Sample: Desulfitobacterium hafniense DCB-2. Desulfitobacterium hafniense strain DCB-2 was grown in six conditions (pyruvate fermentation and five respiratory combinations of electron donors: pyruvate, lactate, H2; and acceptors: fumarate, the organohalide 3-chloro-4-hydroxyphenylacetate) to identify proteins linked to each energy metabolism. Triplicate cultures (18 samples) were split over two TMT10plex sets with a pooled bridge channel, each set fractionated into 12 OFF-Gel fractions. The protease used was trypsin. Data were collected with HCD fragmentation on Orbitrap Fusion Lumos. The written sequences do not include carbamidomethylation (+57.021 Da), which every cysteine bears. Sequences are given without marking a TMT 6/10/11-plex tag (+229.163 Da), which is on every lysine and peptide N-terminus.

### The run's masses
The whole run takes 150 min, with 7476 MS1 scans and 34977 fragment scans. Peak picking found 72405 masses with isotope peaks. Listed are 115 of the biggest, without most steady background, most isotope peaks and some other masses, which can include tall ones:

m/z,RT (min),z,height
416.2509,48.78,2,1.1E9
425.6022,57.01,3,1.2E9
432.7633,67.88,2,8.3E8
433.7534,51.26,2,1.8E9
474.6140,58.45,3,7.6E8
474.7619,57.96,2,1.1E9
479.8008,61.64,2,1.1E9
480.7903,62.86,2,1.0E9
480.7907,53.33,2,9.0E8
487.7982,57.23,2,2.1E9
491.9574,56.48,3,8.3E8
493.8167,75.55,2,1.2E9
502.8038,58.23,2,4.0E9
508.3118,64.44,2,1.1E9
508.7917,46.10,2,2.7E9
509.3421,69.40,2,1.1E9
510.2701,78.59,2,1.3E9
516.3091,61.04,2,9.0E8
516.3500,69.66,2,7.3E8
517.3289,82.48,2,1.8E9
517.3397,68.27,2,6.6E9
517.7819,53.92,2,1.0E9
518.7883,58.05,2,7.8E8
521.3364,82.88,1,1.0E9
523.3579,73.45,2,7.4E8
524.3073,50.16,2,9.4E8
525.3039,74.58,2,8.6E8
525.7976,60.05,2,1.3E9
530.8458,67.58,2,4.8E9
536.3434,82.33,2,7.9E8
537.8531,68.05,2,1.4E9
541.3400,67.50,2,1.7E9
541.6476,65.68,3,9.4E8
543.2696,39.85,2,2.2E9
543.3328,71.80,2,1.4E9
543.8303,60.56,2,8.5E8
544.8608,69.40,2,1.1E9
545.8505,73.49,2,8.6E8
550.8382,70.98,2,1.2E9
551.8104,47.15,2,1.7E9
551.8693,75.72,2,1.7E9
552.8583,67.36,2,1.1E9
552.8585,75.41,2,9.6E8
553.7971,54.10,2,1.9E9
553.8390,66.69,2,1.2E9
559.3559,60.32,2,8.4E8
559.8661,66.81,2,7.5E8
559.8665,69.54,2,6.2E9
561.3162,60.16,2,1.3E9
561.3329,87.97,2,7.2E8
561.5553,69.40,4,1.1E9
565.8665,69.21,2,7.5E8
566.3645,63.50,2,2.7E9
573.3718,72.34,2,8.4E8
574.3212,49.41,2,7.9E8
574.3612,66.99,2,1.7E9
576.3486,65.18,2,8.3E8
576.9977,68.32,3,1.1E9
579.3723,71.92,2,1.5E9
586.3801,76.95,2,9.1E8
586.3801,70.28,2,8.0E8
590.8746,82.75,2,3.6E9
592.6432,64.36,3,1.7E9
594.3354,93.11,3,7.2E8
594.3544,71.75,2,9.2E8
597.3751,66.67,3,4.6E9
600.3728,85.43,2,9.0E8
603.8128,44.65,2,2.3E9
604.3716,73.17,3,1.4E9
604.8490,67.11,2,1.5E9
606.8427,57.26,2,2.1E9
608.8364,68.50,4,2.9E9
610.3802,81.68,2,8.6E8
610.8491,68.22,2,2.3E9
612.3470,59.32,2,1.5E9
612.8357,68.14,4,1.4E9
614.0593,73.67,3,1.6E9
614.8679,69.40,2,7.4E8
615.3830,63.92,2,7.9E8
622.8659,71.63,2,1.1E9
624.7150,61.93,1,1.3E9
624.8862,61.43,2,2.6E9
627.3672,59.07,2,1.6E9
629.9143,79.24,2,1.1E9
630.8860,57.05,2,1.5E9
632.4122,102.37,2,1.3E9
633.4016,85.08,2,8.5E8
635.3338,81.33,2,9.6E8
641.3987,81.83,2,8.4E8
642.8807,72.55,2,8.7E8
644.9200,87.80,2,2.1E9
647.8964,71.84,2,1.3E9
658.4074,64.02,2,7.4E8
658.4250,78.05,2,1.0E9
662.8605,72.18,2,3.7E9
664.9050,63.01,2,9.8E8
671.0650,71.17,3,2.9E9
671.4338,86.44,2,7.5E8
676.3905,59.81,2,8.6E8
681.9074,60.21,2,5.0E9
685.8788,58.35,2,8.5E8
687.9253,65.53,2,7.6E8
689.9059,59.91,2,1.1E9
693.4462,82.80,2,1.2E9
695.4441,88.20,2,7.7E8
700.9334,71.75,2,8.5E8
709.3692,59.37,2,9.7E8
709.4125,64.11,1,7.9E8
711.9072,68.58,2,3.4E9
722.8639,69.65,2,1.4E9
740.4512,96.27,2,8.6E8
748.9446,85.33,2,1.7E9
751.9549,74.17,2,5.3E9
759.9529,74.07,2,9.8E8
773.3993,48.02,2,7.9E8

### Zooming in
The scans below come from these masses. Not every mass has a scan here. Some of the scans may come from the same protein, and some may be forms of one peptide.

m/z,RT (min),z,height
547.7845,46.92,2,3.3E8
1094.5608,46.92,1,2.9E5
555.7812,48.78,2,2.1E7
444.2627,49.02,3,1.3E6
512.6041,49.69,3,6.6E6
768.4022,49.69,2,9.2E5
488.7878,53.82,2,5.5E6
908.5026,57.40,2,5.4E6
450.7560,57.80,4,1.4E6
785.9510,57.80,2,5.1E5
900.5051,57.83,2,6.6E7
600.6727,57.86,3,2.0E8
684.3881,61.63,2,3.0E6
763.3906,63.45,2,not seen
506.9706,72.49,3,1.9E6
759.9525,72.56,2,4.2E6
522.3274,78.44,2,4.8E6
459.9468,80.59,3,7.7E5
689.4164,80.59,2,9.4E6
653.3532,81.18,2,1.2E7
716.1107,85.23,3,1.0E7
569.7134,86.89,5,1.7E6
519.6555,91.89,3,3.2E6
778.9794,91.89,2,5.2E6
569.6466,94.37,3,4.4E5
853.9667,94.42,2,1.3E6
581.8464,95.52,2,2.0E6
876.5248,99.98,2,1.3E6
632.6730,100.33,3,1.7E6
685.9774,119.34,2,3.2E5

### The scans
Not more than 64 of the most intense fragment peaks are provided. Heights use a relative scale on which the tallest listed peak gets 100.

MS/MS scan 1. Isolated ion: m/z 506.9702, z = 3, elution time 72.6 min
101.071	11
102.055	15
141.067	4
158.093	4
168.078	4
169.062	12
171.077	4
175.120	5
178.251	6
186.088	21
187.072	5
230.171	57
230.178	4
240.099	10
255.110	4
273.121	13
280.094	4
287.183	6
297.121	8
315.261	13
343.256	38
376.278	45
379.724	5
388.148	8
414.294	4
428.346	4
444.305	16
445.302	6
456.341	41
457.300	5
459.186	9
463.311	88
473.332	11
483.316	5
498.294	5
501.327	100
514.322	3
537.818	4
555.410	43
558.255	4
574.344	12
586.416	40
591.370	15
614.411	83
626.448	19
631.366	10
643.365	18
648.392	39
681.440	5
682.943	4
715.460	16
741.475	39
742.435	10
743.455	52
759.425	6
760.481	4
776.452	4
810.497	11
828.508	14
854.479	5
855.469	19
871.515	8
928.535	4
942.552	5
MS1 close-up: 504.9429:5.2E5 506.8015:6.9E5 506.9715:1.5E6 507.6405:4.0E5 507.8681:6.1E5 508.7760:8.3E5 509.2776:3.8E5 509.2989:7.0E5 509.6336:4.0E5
ID: LTGLEQGQSK 0.99
Annotated peaks: 101.07 [Q immonium]; 102.06 [E immonium]; 158.09 [internal-QG-CO]; 186.09 [internal-QG]; 230.17 [whole tag]; 255.11 [internal-GQS-H2O]; 273.12 [internal-GQS]; 287.18 [y3-H2O++]; 315.26 [a1+]; 343.26 [b1+]; 376.28 [y1+]; 379.72 [y5-H2O++]; 444.31 [b2+]; 445.30 [y2-H2O+]; 463.31 [y2+]; 473.33 [a3+]; 483.32 [b3-H2O+]; 501.33 [b3+]; 574.34 [y3-NH3+]; 586.42 [a4+]; 591.37 [y3+]; 614.41 [b4+]; 631.37 [y4-NH3+]; 648.39 [y4+]; 715.46 [a5+]; 743.46 [b5+]; 759.43 [y5-NH3+]; 776.45 [y5+]; 871.52 [b6+]; 928.54 [b7+]

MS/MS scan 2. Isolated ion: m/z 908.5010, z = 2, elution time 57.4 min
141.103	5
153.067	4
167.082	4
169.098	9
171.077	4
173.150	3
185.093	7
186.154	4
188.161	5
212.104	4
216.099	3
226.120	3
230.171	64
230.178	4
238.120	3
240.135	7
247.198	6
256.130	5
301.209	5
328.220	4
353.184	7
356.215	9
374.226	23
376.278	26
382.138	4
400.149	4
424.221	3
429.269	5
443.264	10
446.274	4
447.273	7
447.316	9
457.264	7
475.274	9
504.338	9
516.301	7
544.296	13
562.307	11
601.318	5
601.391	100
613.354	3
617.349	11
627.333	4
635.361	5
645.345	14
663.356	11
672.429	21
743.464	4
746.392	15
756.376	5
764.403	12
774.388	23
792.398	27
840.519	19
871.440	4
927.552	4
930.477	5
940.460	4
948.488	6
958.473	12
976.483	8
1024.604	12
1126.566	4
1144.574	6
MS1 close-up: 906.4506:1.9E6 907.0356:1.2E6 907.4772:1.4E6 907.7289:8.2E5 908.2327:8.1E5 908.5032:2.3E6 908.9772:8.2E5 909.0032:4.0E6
ID: unknown

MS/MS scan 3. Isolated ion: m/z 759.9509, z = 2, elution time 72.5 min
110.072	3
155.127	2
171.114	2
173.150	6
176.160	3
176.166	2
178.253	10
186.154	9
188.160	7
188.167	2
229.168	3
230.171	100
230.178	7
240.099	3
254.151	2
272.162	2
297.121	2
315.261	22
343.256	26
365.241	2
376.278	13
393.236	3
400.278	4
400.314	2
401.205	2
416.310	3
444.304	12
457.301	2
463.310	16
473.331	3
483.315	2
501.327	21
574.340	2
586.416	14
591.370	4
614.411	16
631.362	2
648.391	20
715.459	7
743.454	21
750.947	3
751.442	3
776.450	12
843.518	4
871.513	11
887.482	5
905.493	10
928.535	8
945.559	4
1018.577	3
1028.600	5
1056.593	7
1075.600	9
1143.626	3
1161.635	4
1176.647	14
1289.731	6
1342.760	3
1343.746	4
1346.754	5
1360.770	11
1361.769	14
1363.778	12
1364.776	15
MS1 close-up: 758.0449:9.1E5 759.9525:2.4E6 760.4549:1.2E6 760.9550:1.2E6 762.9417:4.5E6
Same neutral mass as scan 1, in a different charge state and at about the same time. The peaks in common include that scan's b5+, b6+, b7+, y1+, y2+, y3+, y4+ and y5+.
ID: LTGLEQGQSK 0.99
Annotated peaks: 171.11 [internal-GL]; 230.17 [whole tag]; 254.15 [internal-TGL-H2O]; 272.16 [internal-TGL]; 315.26 [a1+]; 343.26 [b1+]; 376.28 [y1+]; 401.21 [internal-TGLE]; 416.31 [a2+]; 444.30 [b2+]; 463.31 [y2+]; 473.33 [a3+]; 483.32 [b3-H2O+]; 501.33 [b3+]; 574.34 [y3-NH3+]; 586.42 [a4+]; 591.37 [y3+]; 614.41 [b4+]; 631.36 [y4-NH3+]; 648.39 [y4+]; 715.46 [a5+]; 743.45 [b5+]; 750.95 [parent-H2O++]; 751.44 [parent-NH3++]; 776.45 [y5+]; 843.52 [a6+]; 871.51 [b6+]; 887.48 [y6-H2O+]; 905.49 [y6+]; 928.54 [b7+]; 1018.58 [y7+]; 1028.60 [a8+]; 1056.59 [b8+]; 1075.60 [y8+]; 1143.63 [b9+]; 1176.65 [y9+]

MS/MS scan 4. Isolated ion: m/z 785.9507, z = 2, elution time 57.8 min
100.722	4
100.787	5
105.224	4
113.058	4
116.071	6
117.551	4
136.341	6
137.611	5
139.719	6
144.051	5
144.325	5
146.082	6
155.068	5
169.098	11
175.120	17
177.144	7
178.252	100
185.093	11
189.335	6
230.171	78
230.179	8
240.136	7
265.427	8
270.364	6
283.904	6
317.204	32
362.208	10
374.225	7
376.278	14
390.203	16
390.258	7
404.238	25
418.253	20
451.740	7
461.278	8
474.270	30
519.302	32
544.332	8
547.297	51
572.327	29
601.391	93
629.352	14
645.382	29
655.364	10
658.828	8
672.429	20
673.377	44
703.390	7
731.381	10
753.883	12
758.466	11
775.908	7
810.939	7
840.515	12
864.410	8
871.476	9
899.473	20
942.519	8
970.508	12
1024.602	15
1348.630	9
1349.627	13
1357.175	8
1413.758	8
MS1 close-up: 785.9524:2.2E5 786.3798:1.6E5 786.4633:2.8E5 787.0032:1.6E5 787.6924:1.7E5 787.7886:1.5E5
ID: STEPSPAAPGAK 0.99
Annotated peaks: 230.17 [whole tag]; 240.14 [internal-PAA]; 317.20 [b1+]; 376.28 [y1+]; 390.26 [a2+]; 418.25 [b2+]; 519.30 [a3+]; 547.30 [b3+]; 601.39 [y4+]; 672.43 [y5+]; 703.39 [a5+]; 731.38 [b5+]; 840.52 [y7+]; 871.48 [a7+]; 899.47 [b7+]; 942.52 [a8+]; 970.51 [b8+]; 1024.60 [y9+]

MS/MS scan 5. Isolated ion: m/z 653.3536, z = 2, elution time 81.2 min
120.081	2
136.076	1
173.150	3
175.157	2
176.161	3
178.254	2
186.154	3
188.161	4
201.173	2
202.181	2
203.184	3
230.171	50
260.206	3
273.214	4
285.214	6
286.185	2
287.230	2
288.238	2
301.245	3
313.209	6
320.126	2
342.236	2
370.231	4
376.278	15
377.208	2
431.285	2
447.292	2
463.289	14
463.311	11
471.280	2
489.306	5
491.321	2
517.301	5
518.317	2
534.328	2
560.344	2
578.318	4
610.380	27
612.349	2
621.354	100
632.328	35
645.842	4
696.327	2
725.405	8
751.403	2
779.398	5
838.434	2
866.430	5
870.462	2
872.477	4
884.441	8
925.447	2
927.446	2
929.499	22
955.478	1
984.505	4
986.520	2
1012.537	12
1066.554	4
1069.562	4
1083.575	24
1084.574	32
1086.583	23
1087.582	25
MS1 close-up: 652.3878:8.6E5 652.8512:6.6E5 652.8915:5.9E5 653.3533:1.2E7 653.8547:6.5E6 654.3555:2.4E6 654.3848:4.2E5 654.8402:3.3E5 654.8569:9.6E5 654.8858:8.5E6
ID: M(+15.99)GFDFSK 0.99
Annotated peaks: 120.08 [F immonium]; 230.17 [whole tag]; 370.23 [b2-CH4SO+]; 376.28 [y1+]; 377.21 [b1+]; 463.31 [y2+]; 517.30 [b3-CH4SO+]; 610.38 [y3+]; 621.35 [parent-CH4SO++]; 632.33 [b4-CH4SO+]; 696.33 [b4+]; 725.41 [y4+]; 779.40 [b5-CH4SO+]; 866.43 [b6-CH4SO+]; 872.48 [y5+]; 929.50 [y6+]

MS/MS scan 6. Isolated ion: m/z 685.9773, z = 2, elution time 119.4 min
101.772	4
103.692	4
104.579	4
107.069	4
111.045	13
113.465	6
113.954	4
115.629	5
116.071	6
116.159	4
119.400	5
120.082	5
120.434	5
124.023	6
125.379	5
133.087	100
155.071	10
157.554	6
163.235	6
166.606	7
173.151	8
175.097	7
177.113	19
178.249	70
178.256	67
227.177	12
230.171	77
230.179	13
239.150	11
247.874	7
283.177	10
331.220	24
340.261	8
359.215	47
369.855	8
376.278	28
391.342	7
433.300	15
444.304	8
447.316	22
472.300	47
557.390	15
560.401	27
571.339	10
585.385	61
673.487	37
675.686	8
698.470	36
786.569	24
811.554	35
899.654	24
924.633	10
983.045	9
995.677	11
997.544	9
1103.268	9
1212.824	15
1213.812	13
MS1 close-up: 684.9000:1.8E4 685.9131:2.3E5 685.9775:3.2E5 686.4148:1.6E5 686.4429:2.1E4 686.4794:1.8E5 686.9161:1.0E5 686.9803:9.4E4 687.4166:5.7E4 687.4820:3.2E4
ID: EILILLAK 0.99
Annotated peaks: 227.18 [internal-IL]; 230.17 [whole tag]; 331.22 [a1+]; 340.26 [internal-ILI]; 359.22 [b1+]; 376.28 [y1+]; 444.30 [a2+]; 447.32 [y2+]; 472.30 [b2+]; 557.39 [a3+]; 560.40 [y3+]; 585.39 [b3+]; 673.49 [y4+]; 698.47 [b4+]; 786.57 [y5+]; 811.55 [b5+]; 899.65 [y6+]; 924.63 [b6+]; 995.68 [b7+]

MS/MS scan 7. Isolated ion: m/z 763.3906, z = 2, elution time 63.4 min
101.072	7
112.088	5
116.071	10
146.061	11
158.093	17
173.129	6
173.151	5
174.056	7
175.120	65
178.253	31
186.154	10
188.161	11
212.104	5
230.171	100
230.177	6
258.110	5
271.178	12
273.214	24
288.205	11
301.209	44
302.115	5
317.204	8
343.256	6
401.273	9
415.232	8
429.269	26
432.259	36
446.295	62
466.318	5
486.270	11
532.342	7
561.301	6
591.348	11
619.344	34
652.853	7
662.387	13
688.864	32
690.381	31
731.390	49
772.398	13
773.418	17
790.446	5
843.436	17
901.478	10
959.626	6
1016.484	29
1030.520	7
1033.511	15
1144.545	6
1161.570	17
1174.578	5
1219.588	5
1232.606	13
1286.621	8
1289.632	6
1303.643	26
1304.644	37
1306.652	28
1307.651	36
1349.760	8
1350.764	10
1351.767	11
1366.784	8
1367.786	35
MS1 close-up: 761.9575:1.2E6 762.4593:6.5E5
ID: AQW(+3.99)AM(+15.99)QEGSLR 0.90
Annotated peaks: 101.07 [Q immonium]; 112.09 [R-NH3 immonium]; 158.09 [y1-NH3+]; 175.12 [y1+]; 230.17 [whole tag]; 271.18 [y2-NH3+]; 273.21 [a1+]; 288.21 [y2+]; 301.21 [b1+]; 401.27 [a2+]; 415.23 [y4-NH3+]; 429.27 [b2+]; 432.26 [y4+]; 561.30 [y5+]; 591.35 [a3+]; 619.34 [b3+]; 662.39 [a4+]; 690.38 [b4+]; 731.39 [parent-CH4SO++]; 772.40 [y7-CH4SO+]; 773.42 [b5-CH4SO+]; 843.44 [y8-CH4SO+]; 901.48 [b6-CH4SO+]; 1030.52 [b7-CH4SO+]; 1033.51 [y9-CH4SO+]; 1161.57 [y10-CH4SO+]; 1174.58 [b9-CH4SO+]

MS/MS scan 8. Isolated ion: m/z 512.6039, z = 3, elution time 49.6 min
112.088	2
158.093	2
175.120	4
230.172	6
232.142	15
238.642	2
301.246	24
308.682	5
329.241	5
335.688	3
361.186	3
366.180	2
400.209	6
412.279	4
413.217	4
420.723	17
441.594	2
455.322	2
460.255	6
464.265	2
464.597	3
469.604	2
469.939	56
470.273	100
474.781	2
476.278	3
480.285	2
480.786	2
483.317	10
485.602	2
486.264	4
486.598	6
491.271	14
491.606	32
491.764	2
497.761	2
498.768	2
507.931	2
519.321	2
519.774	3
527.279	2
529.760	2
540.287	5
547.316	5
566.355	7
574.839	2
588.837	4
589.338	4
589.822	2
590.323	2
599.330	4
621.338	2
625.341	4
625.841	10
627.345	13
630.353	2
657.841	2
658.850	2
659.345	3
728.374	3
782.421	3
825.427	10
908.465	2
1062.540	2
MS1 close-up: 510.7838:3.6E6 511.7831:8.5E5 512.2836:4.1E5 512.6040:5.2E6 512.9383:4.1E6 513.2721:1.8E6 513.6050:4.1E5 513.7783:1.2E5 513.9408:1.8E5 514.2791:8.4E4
ID: VM(+15.99)AM(+15.99)PERVEGR 0.99
Annotated peaks: 112.09 [R-NH3 immonium]; 158.09 [y1-NH3+]; 175.12 [y1+]; 230.17 [whole tag]; 232.14 [y2+]; 301.25 [a1+]; 308.68 [y5++]; 329.24 [b1+]; 361.19 [y3+]; 412.28 [b2-CH4SO+]; 413.22 [y7-NH3++]; 460.26 [y4+]; 476.28 [b2+]; 483.32 [b3-CH4SO+]; 491.27 [parent-CH4SO+++]; 519.32 [a3+]; 547.32 [b3+]; 599.33 [y5-NH3+]; 630.35 [b4-CH4SO+]; 728.37 [y6-NH3+]; 825.43 [y7-NH3+]

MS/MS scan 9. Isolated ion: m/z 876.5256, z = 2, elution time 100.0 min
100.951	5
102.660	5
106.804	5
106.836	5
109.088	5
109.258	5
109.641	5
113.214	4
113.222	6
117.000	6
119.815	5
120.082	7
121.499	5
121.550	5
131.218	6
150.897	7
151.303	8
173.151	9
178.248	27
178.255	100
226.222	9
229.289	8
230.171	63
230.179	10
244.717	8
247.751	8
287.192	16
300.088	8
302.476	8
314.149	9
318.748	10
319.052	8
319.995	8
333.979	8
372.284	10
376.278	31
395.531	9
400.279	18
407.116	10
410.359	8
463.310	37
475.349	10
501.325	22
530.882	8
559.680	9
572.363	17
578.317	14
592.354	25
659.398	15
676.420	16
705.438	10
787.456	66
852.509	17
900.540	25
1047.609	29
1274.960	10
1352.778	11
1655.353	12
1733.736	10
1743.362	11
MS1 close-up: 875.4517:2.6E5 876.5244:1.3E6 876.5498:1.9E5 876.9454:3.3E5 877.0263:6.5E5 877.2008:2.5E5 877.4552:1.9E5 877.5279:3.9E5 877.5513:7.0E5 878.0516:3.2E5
ID: GLTASQIFLESK 0.99
Annotated peaks: 120.08 [F immonium]; 230.17 [whole tag]; 287.19 [b1+]; 372.28 [a2+]; 376.28 [y1+]; 400.28 [b2+]; 463.31 [y2+]; 501.33 [b3+]; 572.36 [b4+]; 592.35 [y3+]; 659.40 [b5+]; 705.44 [y4+]; 787.46 [b6+]; 852.51 [y5+]; 900.54 [b7+]; 1047.61 [b8+]; 1352.78 [y10+]

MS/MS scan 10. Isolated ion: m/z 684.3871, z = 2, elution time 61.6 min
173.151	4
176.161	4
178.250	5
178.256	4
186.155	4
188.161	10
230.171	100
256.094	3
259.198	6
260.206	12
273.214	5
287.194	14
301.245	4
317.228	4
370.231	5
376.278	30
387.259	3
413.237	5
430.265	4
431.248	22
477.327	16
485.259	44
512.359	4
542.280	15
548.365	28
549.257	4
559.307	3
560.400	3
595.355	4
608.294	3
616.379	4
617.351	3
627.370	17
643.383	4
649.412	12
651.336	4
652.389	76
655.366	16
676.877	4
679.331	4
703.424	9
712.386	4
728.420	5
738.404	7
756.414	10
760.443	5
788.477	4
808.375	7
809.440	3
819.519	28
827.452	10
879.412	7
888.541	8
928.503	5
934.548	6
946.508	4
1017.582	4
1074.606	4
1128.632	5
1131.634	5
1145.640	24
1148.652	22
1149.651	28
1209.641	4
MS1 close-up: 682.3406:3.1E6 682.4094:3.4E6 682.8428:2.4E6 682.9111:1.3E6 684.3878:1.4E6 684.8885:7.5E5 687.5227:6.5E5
ID: GM(+15.99)DGLTATK 0.99
Annotated peaks: 230.17 [whole tag]; 259.20 [a1+]; 287.19 [b1+]; 370.23 [b2-CH4SO+]; 376.28 [y1+]; 477.33 [y2+]; 485.26 [b3-CH4SO+]; 542.28 [b4-CH4SO+]; 548.37 [y3+]; 549.26 [b3+]; 649.41 [y4+]; 652.39 [parent-CH4SO++]; 655.37 [b5-CH4SO+]; 756.41 [b6-CH4SO+]; 819.52 [y6+]; 827.45 [b7-CH4SO+]; 928.50 [b8-CH4SO+]; 934.55 [y7+]; 1017.58 [y8-CH4SO+]

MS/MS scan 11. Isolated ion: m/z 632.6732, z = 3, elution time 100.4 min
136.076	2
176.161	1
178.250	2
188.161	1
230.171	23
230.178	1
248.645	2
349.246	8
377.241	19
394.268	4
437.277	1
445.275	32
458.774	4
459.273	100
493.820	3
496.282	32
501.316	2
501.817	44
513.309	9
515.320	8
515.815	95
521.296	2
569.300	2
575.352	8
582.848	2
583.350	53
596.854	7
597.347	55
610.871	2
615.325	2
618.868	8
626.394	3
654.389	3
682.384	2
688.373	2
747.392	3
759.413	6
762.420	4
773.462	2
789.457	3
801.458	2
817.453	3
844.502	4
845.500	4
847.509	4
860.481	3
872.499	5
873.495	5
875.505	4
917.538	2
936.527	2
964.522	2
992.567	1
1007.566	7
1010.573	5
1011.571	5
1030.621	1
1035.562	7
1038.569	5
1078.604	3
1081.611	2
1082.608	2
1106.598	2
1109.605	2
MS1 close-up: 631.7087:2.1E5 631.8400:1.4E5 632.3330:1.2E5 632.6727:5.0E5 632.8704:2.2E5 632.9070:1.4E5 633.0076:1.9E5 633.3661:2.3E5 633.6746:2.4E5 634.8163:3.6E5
ID: YQPEIILM(+15.99)GATAMGR 0.35; YQPEIILMGATAM(+15.99)GR 0.20
Annotated peaks (best match): 136.08 [Y immonium]; 230.17 [whole tag]; 521.30 [b2+]; 747.39 [b4+]; 860.48 [b5+]

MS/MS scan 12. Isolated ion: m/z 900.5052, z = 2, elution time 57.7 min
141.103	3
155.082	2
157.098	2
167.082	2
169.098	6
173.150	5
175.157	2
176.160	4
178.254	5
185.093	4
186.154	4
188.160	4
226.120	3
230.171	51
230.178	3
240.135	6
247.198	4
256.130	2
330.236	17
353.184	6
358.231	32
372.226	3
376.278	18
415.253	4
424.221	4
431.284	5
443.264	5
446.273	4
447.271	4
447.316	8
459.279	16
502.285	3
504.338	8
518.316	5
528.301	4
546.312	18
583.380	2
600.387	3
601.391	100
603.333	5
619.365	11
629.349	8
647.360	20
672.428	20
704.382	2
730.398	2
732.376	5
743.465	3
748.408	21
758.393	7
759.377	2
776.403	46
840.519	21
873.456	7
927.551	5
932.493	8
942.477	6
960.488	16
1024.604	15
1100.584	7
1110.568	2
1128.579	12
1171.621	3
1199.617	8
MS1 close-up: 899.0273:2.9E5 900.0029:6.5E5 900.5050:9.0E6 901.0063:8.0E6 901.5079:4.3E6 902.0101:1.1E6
Compared with scan 4, the neutral mass is about 229.11 Da heavier. The two peak together, so the shorter may have broken off the longer in the ion source. Recurring here: scan 4's y1+, y4+, y5+, y7+ and y9+. Shifted by that mass: scan 4's b1+ to 546.31 (b3+ here), b2+ to 647.36 (b4+ here), b3+ to 776.40 (b5+ here), b5+ to 960.49 (b7+ here), b7+ to 1128.58 (b9+ here).
ID: QTSTEPSPAAPGAK 0.99
Annotated peaks: 141.10 [internal-PA-CO]; 155.08 [internal-PG]; 157.10 [internal-PS-CO]; 167.08 [internal-PS-H2O]; 169.10 [internal-PA]; 185.09 [internal-PS]; 226.12 [internal-APG]; 230.17 [whole tag]; 240.14 [internal-PAA]; 256.13 [internal-SPA]; 330.24 [a1+]; 353.18 [internal-PSPA]; 358.23 [b1+]; 376.28 [y1+]; 424.22 [internal-PSPAA]; 431.28 [a2+]; 447.32 [y2+]; 459.28 [b2+]; 504.34 [y3+]; 518.32 [a3+]; 528.30 [b3-H2O+]; 546.31 [b3+]; 583.38 [y4-H2O+]; 601.39 [y4+]; 619.37 [a4+]; 629.35 [b4-H2O+]; 647.36 [b4+]; 672.43 [y5+]; 743.47 [y6+]; 748.41 [a5+]; 758.39 [b5-H2O+]; 759.38 [b5-NH3+]; 776.40 [b5+]; 840.52 [y7+]; 873.46 [b6+]; 927.55 [y8+]; 932.49 [a7+]; 942.48 [b7-H2O+]; 960.49 [b7+]; 1024.60 [y9+]; 1100.58 [a9+]; 1110.57 [b9-H2O+]; 1128.58 [b9+]; 1171.62 [a10+]; 1199.62 [b10+]

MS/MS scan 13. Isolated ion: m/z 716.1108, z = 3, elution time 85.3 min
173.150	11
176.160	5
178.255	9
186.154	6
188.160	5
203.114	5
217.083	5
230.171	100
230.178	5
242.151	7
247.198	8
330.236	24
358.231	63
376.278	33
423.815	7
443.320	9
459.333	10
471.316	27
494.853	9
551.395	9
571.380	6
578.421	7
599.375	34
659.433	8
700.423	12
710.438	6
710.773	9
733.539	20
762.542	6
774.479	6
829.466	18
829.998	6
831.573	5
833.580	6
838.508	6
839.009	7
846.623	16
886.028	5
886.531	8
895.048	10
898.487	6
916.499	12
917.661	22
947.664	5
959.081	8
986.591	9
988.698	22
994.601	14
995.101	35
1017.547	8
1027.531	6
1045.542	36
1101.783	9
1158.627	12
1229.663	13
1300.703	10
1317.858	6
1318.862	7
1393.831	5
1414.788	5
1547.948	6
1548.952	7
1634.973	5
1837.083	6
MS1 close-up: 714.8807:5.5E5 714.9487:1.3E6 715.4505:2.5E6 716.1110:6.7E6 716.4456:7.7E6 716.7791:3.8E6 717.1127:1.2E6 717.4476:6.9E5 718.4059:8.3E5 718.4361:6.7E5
ID: QLQTESELAALKK 0.99
Annotated peaks: 217.08 [internal-ES]; 230.17 [whole tag]; 242.15 [internal-LQ]; 330.24 [a1+]; 358.23 [b1+]; 376.28 [y1+]; 423.82 [y3++]; 443.32 [a2+]; 459.33 [y4++]; 471.32 [b2+]; 494.85 [y5++]; 551.40 [y6++]; 571.38 [a3+]; 599.38 [b3+]; 659.43 [y8++]; 700.42 [b4+]; 710.44 [parent-NH3+++]; 710.77 [parent-NH3+++ 13C]; 733.54 [y2+]; 774.48 [y10++]; 829.47 [b5+]; 830.00 [y11-NH3++]; 838.51 [y11++]; 839.01 [y11++ 13C]; 846.62 [y3+]; 886.03 [b12++]; 886.53 [y12-NH3++]; 895.05 [y12++]; 898.49 [b6-H2O+]; 916.50 [b6+]; 917.66 [y4+]; 988.70 [y5+]; 1017.55 [a7+]; 1027.53 [b7-H2O+]; 1045.54 [b7+]; 1101.78 [y6+]; 1158.63 [b8+]; 1229.66 [b9+]; 1300.70 [b10+]; 1317.86 [y8+]; 1318.86 [y8+ 13C]; 1547.95 [y10+]; 1548.95 [y10+ 13C]

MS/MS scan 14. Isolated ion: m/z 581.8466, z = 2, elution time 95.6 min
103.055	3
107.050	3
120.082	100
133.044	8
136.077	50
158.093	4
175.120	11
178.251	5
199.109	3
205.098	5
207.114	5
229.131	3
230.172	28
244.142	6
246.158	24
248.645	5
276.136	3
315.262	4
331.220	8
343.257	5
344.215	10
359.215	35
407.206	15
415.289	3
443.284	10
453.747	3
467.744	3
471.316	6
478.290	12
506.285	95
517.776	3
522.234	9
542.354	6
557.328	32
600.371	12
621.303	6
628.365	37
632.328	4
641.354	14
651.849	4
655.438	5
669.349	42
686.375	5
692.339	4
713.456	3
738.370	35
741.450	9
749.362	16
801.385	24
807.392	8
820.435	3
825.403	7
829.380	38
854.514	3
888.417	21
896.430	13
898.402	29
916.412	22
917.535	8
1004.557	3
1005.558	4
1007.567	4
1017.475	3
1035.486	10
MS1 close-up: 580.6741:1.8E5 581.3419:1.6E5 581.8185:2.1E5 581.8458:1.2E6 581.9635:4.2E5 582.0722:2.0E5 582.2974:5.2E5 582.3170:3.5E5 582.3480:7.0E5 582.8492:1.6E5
ID: IQALFDAR 0.99
Annotated peaks: 120.08 [F immonium]; 158.09 [y1-NH3+]; 175.12 [y1+]; 229.13 [y2-NH3+]; 230.17 [whole tag]; 246.16 [y2+]; 315.26 [a1+]; 343.26 [b1+]; 471.32 [b2+]; 542.35 [b3+]; 655.44 [b4+]; 820.44 [y7+]; 917.54 [b6+]

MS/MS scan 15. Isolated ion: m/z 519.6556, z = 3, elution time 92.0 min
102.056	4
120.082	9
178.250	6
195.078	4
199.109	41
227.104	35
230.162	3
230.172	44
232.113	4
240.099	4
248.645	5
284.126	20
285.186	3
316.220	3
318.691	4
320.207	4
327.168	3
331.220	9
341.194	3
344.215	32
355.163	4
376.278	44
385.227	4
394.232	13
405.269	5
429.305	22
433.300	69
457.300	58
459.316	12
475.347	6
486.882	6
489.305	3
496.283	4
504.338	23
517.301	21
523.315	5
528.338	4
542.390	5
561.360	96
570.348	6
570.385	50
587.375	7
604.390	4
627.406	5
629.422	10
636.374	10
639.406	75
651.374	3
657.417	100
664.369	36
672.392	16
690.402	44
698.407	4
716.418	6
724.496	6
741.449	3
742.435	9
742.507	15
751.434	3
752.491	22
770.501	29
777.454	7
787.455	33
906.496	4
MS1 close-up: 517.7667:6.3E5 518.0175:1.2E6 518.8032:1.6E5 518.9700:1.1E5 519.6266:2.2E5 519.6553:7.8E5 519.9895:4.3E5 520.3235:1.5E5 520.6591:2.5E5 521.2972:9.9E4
ID: NILSLPEGAGK 0.99
Annotated peaks: 102.06 [E immonium]; 199.11 [internal-PE-CO]; 227.10 [internal-PE]; 230.17 [whole tag]; 284.13 [internal-PEG]; 316.22 [a1+]; 344.22 [b1+]; 355.16 [internal-PEGA]; 376.28 [y1+]; 385.23 [y6-H2O++]; 394.23 [y6++]; 429.31 [a2+]; 433.30 [y2+]; 457.30 [b2+]; 504.34 [y3+]; 542.39 [a3+]; 561.36 [y4+]; 570.39 [b3+]; 629.42 [a4+]; 639.41 [b4-H2O+]; 657.42 [b4+]; 672.39 [y5-H2O+]; 690.40 [y5+]; 742.51 [a5+]; 752.49 [b5-H2O+]; 770.50 [b5+]; 787.46 [y6+]

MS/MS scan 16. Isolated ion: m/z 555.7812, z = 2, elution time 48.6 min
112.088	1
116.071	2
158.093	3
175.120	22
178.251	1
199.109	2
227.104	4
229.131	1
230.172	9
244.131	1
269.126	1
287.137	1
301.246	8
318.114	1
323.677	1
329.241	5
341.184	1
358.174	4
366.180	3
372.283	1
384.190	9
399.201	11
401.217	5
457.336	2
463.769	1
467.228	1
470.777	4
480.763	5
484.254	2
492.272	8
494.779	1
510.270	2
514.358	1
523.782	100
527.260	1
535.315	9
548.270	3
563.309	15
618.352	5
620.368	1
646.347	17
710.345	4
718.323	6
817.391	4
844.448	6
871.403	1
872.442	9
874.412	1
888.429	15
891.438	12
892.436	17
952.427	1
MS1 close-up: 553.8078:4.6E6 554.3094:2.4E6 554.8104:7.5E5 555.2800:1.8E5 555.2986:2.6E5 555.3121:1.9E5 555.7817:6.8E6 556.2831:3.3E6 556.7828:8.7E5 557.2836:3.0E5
ID: VM(+31.99)AM(+15.99)PER 0.90
Annotated peaks: 112.09 [R-NH3 immonium]; 158.09 [y1-NH3+]; 175.12 [y1+]; 230.17 [whole tag]; 287.14 [y2-NH3+]; 301.25 [a1+]; 329.24 [b1+]; 384.19 [y3-NH3+]; 401.22 [y3+]; 484.25 [y4-CH4SO+]; 492.27 [b2+]; 523.78 [parent-CH4SO++]; 535.32 [a3+]; 563.31 [b3+]; 646.35 [b4-CH4SO+]; 710.35 [b4+]; 718.32 [y6-CH4SO+]; 872.44 [b6-CH4SO+]

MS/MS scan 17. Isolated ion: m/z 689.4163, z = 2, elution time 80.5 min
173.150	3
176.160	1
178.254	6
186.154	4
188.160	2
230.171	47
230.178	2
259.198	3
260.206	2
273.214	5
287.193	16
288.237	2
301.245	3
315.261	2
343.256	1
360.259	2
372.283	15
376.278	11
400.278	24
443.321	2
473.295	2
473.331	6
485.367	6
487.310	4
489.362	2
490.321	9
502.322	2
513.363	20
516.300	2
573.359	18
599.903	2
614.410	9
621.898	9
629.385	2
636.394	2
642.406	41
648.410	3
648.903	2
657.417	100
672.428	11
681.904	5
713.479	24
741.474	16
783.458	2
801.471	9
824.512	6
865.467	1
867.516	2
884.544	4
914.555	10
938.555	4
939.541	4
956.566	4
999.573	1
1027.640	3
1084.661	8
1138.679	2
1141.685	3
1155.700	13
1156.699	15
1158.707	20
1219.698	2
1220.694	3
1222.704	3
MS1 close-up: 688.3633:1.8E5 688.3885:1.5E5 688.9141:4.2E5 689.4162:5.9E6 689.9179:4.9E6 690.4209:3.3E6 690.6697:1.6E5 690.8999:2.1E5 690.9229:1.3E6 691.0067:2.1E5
ID: GLLEVM(+15.99)NK 0.99
Annotated peaks: 230.17 [whole tag]; 259.20 [a1+]; 287.19 [b1+]; 372.28 [a2+]; 376.28 [y1+]; 400.28 [b2+]; 473.30 [y2-NH3+]; 485.37 [a3+]; 490.32 [y2+]; 513.36 [b3+]; 573.36 [y3-CH4SO+]; 614.41 [a4+]; 642.41 [b4+]; 657.42 [parent-CH4SO++]; 672.43 [y4-CH4SO+]; 713.48 [a5+]; 741.47 [b5+]; 801.47 [y5-CH4SO+]; 824.51 [b6-CH4SO+]; 865.47 [y5+]; 914.56 [y6-CH4SO+]; 938.56 [b7-CH4SO+]; 1027.64 [y7-CH4SO+]

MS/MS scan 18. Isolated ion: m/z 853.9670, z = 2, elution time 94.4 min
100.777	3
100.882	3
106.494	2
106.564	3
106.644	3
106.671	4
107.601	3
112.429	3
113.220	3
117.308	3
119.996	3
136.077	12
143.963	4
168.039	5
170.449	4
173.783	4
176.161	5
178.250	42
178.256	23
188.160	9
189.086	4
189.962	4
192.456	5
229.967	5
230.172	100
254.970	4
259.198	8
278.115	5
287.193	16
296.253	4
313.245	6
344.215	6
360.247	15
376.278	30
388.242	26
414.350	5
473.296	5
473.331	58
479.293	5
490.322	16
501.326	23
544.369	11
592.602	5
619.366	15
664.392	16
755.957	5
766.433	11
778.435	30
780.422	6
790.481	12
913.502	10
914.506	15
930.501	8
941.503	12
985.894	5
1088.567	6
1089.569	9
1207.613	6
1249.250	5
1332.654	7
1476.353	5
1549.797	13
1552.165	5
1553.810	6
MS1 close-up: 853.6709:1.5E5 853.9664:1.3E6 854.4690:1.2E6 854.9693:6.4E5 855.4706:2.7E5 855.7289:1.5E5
ID: GTLYNYFENK 0.99
Annotated peaks: 136.08 [Y immonium]; 230.17 [whole tag]; 259.20 [a1+]; 278.12 [internal-YN]; 287.19 [b1+]; 360.25 [a2+]; 376.28 [y1+]; 388.24 [b2+]; 473.30 [y2-NH3+]; 473.33 [a3+]; 490.32 [y2+]; 501.33 [b3+]; 619.37 [y3+]; 664.39 [b4+]; 766.43 [y4+]; 778.44 [b5+]; 913.50 [a6+]; 941.50 [b6+]; 1088.57 [b7+]

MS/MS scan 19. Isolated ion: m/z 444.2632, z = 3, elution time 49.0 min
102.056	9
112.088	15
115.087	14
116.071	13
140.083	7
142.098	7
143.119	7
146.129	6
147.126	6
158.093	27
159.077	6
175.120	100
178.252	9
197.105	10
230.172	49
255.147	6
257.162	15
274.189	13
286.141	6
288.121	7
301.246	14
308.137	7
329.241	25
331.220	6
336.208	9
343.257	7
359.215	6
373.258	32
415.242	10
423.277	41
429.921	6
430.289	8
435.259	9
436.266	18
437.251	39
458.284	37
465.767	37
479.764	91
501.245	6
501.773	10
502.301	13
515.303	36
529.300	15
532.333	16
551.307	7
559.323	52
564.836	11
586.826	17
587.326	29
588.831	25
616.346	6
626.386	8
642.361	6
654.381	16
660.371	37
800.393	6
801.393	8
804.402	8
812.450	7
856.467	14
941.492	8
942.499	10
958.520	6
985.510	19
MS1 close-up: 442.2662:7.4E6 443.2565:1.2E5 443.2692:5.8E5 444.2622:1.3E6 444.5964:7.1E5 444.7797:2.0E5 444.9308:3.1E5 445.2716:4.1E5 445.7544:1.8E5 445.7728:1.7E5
ID: VEGRTGEVVR 0.99
Annotated peaks: 102.06 [E immonium]; 112.09 [R-NH3 immonium]; 158.09 [y1-NH3+]; 159.08 [internal-TG]; 175.12 [y1+]; 230.17 [whole tag]; 257.16 [y2-NH3+]; 274.19 [y2+]; 286.14 [internal-GEV]; 288.12 [internal-TGE]; 301.25 [a1+]; 329.24 [b1+]; 336.21 [b4++]; 373.26 [y3+]; 415.24 [b6++]; 430.29 [a2+]; 437.25 [y8++]; 458.28 [b2+]; 479.76 [b7++]; 501.77 [y9++]; 502.30 [y4+]; 515.30 [b3+]; 529.30 [b8++]; 559.32 [y5+]; 642.36 [y6-H2O+]; 654.38 [b4-NH3+]; 660.37 [y6+]; 812.45 [b6-NH3+]; 856.47 [y8-NH3+]; 941.49 [b7-NH3+]; 958.52 [b7+]; 985.51 [y9-NH3+]

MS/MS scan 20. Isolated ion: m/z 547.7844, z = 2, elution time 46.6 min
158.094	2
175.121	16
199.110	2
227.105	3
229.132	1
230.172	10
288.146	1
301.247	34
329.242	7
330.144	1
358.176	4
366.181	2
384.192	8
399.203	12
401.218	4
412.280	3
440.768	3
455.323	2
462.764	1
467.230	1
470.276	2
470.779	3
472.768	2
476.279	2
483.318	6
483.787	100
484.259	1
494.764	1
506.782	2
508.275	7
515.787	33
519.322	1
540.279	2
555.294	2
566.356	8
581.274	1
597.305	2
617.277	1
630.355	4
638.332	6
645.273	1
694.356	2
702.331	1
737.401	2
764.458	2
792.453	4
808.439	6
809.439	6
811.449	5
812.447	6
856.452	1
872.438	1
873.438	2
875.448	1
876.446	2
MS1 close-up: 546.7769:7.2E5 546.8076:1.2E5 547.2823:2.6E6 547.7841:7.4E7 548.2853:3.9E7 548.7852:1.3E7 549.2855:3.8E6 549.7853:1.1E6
Against scan 16, this peptide measures about 15.99 Da lighter. The peaks in common include that scan's b1+, y1+ and y3+. Shifted by that mass: scan 16's b2+ to 476.28, b4+ to 694.36.
ID: VM(+15.99)AM(+15.99)PER 0.99
Annotated peaks: 158.09 [y1-NH3+]; 175.12 [y1+]; 230.17 [whole tag]; 301.25 [a1+]; 329.24 [b1+]; 384.19 [y3-NH3+]; 401.22 [y3+]; 412.28 [b2-CH4SO+]; 476.28 [b2+]; 483.32 [b3-CH4SO+]; 484.26 [y4-CH4SO+]; 515.79 [parent-CH4SO++]; 519.32 [a3+]; 555.29 [y5-CH4SO+]; 630.36 [b4-CH4SO+]; 694.36 [b4+]; 702.33 [y6-CH4SO+]; 856.45 [b6-CH4SO+]

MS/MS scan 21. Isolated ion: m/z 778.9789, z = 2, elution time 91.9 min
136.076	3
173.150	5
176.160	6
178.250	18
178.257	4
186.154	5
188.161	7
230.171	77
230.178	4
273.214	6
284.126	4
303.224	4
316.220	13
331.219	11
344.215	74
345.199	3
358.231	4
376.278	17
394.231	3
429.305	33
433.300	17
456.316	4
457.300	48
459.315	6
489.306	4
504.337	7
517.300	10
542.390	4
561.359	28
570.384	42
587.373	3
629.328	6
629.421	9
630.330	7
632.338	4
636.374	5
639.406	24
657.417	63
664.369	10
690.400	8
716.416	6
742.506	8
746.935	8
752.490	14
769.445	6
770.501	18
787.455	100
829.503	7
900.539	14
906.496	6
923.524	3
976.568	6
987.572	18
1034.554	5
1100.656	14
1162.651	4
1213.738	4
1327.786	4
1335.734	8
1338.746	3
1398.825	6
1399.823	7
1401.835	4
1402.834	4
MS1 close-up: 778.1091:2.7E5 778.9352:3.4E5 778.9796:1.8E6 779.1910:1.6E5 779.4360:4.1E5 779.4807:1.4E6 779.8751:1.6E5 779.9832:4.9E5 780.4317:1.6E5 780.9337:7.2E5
Same neutral mass as scan 15, at another charge and at about the same time. Shared peaks include that scan's b5+, y1+, y2+, y3+, y4+, y5+, y6+ and y6++.
ID: NILSLPEGAGK 0.99
Annotated peaks: 230.17 [whole tag]; 284.13 [internal-PEG]; 316.22 [a1+]; 344.22 [b1+]; 376.28 [y1+]; 394.23 [y6++]; 429.31 [a2+]; 433.30 [y2+]; 457.30 [b2+]; 504.34 [y3+]; 542.39 [a3+]; 561.36 [y4+]; 570.38 [b3+]; 629.42 [a4+]; 639.41 [b4-H2O+]; 657.42 [b4+]; 690.40 [y5+]; 742.51 [a5+]; 752.49 [b5-H2O+]; 769.45 [y6-H2O+]; 770.50 [b5+]; 787.46 [y6+]; 900.54 [y7+]; 987.57 [y8+]; 1100.66 [y9+]; 1213.74 [y10+]

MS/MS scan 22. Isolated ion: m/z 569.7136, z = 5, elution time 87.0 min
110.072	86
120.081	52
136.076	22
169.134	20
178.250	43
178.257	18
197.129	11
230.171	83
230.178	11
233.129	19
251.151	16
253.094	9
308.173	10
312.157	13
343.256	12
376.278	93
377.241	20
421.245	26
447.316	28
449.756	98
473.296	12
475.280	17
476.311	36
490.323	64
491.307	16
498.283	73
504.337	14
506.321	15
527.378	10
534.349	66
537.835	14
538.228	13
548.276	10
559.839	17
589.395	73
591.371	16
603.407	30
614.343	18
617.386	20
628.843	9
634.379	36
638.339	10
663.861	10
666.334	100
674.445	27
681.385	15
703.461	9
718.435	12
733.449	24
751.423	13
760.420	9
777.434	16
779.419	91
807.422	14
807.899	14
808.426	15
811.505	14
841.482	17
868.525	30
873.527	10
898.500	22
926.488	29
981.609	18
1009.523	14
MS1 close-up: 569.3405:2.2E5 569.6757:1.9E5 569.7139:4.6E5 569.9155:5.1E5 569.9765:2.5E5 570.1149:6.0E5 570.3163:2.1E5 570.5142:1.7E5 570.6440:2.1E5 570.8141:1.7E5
ID: unidentified

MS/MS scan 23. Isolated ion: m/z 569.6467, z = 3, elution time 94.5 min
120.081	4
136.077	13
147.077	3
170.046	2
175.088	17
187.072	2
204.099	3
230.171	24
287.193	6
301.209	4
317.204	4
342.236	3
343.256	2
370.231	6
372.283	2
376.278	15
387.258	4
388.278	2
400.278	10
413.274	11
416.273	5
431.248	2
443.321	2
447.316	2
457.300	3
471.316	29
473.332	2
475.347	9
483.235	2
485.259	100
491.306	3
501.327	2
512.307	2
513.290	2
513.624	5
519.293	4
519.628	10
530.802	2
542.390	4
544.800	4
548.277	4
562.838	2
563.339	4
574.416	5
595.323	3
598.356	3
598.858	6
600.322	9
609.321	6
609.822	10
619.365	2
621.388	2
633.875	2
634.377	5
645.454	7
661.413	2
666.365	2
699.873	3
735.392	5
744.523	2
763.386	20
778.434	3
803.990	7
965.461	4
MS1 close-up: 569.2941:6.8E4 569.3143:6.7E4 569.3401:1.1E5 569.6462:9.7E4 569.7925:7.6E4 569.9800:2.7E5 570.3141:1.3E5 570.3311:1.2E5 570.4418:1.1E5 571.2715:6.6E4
Same neutral mass as scan 18, at another charge and at about the same time. Recurring here: that scan's b1+, b3+, b5+, y1+ and y3+.
ID: GTLYNYFENK 0.90
Annotated peaks: 120.08 [F immonium]; 136.08 [Y immonium]; 230.17 [whole tag]; 287.19 [b1+]; 370.23 [b2-H2O+]; 376.28 [y1+]; 473.33 [a3+]; 501.33 [b3+]; 619.37 [y3+]; 778.43 [b5+]

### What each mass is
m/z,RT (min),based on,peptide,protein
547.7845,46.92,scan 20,VM(+15.99)AM(+15.99)PER,Electron transfer flavoprotein alpha/beta-subunit (B8FX80)
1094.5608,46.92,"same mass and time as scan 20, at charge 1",VM(+15.99)AM(+15.99)PER,Electron transfer flavoprotein alpha/beta-subunit (B8FX80)
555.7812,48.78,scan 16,VM(+31.99)AM(+15.99)PER,Electron transfer flavoprotein alpha/beta-subunit (B8FX80)
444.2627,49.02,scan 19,VEGRTGEVVR,Electron transfer flavoprotein alpha/beta-subunit (B8FX80)
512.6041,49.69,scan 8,VM(+15.99)AM(+15.99)PERVEGR,Electron transfer flavoprotein alpha/beta-subunit (B8FX80)
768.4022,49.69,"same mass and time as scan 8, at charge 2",VM(+15.99)AM(+15.99)PERVEGR,Electron transfer flavoprotein alpha/beta-subunit (B8FX80)
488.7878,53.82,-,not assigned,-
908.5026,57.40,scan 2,not assigned,-
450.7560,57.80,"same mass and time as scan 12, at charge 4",QTSTEPSPAAPGAK,Electron transfer flavoprotein alpha/beta-subunit (B8FX80)
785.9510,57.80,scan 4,STEPSPAAPGAK,Electron transfer flavoprotein alpha/beta-subunit (B8FX80)
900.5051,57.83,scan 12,QTSTEPSPAAPGAK,Electron transfer flavoprotein alpha/beta-subunit (B8FX80)
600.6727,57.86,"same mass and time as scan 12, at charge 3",QTSTEPSPAAPGAK,Electron transfer flavoprotein alpha/beta-subunit (B8FX80)
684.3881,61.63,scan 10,GM(+15.99)DGLTATK,Stage 0 sporulation protein A homolog (B8G148)
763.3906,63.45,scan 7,AQW(+3.99)AM(+15.99)QEGSLR,MazG-like family (B8G0J1)
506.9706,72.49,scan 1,LTGLEQGQSK,Uncharacterized protein (B8FTS3)
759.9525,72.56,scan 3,LTGLEQGQSK,Uncharacterized protein (B8FTS3)
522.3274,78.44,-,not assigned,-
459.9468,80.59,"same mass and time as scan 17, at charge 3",GLLEVM(+15.99)NK,Uncharacterized protein (B8FTS3)
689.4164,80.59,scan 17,GLLEVM(+15.99)NK,Uncharacterized protein (B8FTS3)
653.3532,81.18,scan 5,M(+15.99)GFDFSK,MazG-like family (B8G0J1)
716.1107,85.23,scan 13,QLQTESELAALKK,Uncharacterized protein (B8FTS3)
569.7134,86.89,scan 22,not assigned,-
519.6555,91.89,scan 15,NILSLPEGAGK,Electron transfer flavoprotein alpha/beta-subunit (B8FX80)
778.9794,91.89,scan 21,NILSLPEGAGK,Electron transfer flavoprotein alpha/beta-subunit (B8FX80)
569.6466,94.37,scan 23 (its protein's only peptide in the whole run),GTLYNYFENK,"Transcriptional regulator, TetR family (B8FZV4) (rests on one peptide)"
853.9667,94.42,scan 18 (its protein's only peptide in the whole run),GTLYNYFENK,"Transcriptional regulator, TetR family (B8FZV4) (rests on one peptide)"
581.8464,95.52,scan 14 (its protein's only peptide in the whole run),IQALFDAR,Uncharacterized protein (B8FWL0) (rests on one peptide)
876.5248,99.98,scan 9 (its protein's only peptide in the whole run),GLTASQIFLESK,Putative PAS/PAC sensor protein (B8FPD5) (rests on one peptide)
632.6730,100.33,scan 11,YQPEIILM(+15.99)GATAMGR (only a guess),"Electron transfer flavoprotein alpha/beta-subunit (B8FX80), if the peptide is right"
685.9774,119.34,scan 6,EILILLAK,Stage 0 sporulation protein A homolog (B8G148)

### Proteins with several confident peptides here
- Scans 1, 3, 13 and 17: 3 peptides of Uncharacterized protein (Dhaf_4157, B8FTS3). These scans cover residues 14-23, 157-164 and 187-199 of its 201 residues.
- Scans 4, 8, 12, 15, 16, 19, 20 and 21: 6 peptides of Electron transfer flavoprotein alpha/beta-subunit (Dhaf_2775, B8FX80). These scans cover residues 51-61, 68-81 and 257-273 of its 428 residues. Scan 11 may belong here too.
- Scans 5 and 7: 2 peptides of MazG-like family (Dhaf_4933, B8G0J1). These scans cover residues 23-33 and 57-63 of its 101 residues.
- Scans 6 and 10: 2 peptides of Stage 0 sporulation protein A homolog (Dhaf_1205, B8G148). These scans cover residues 61-69 and 156-163 of its 212 residues.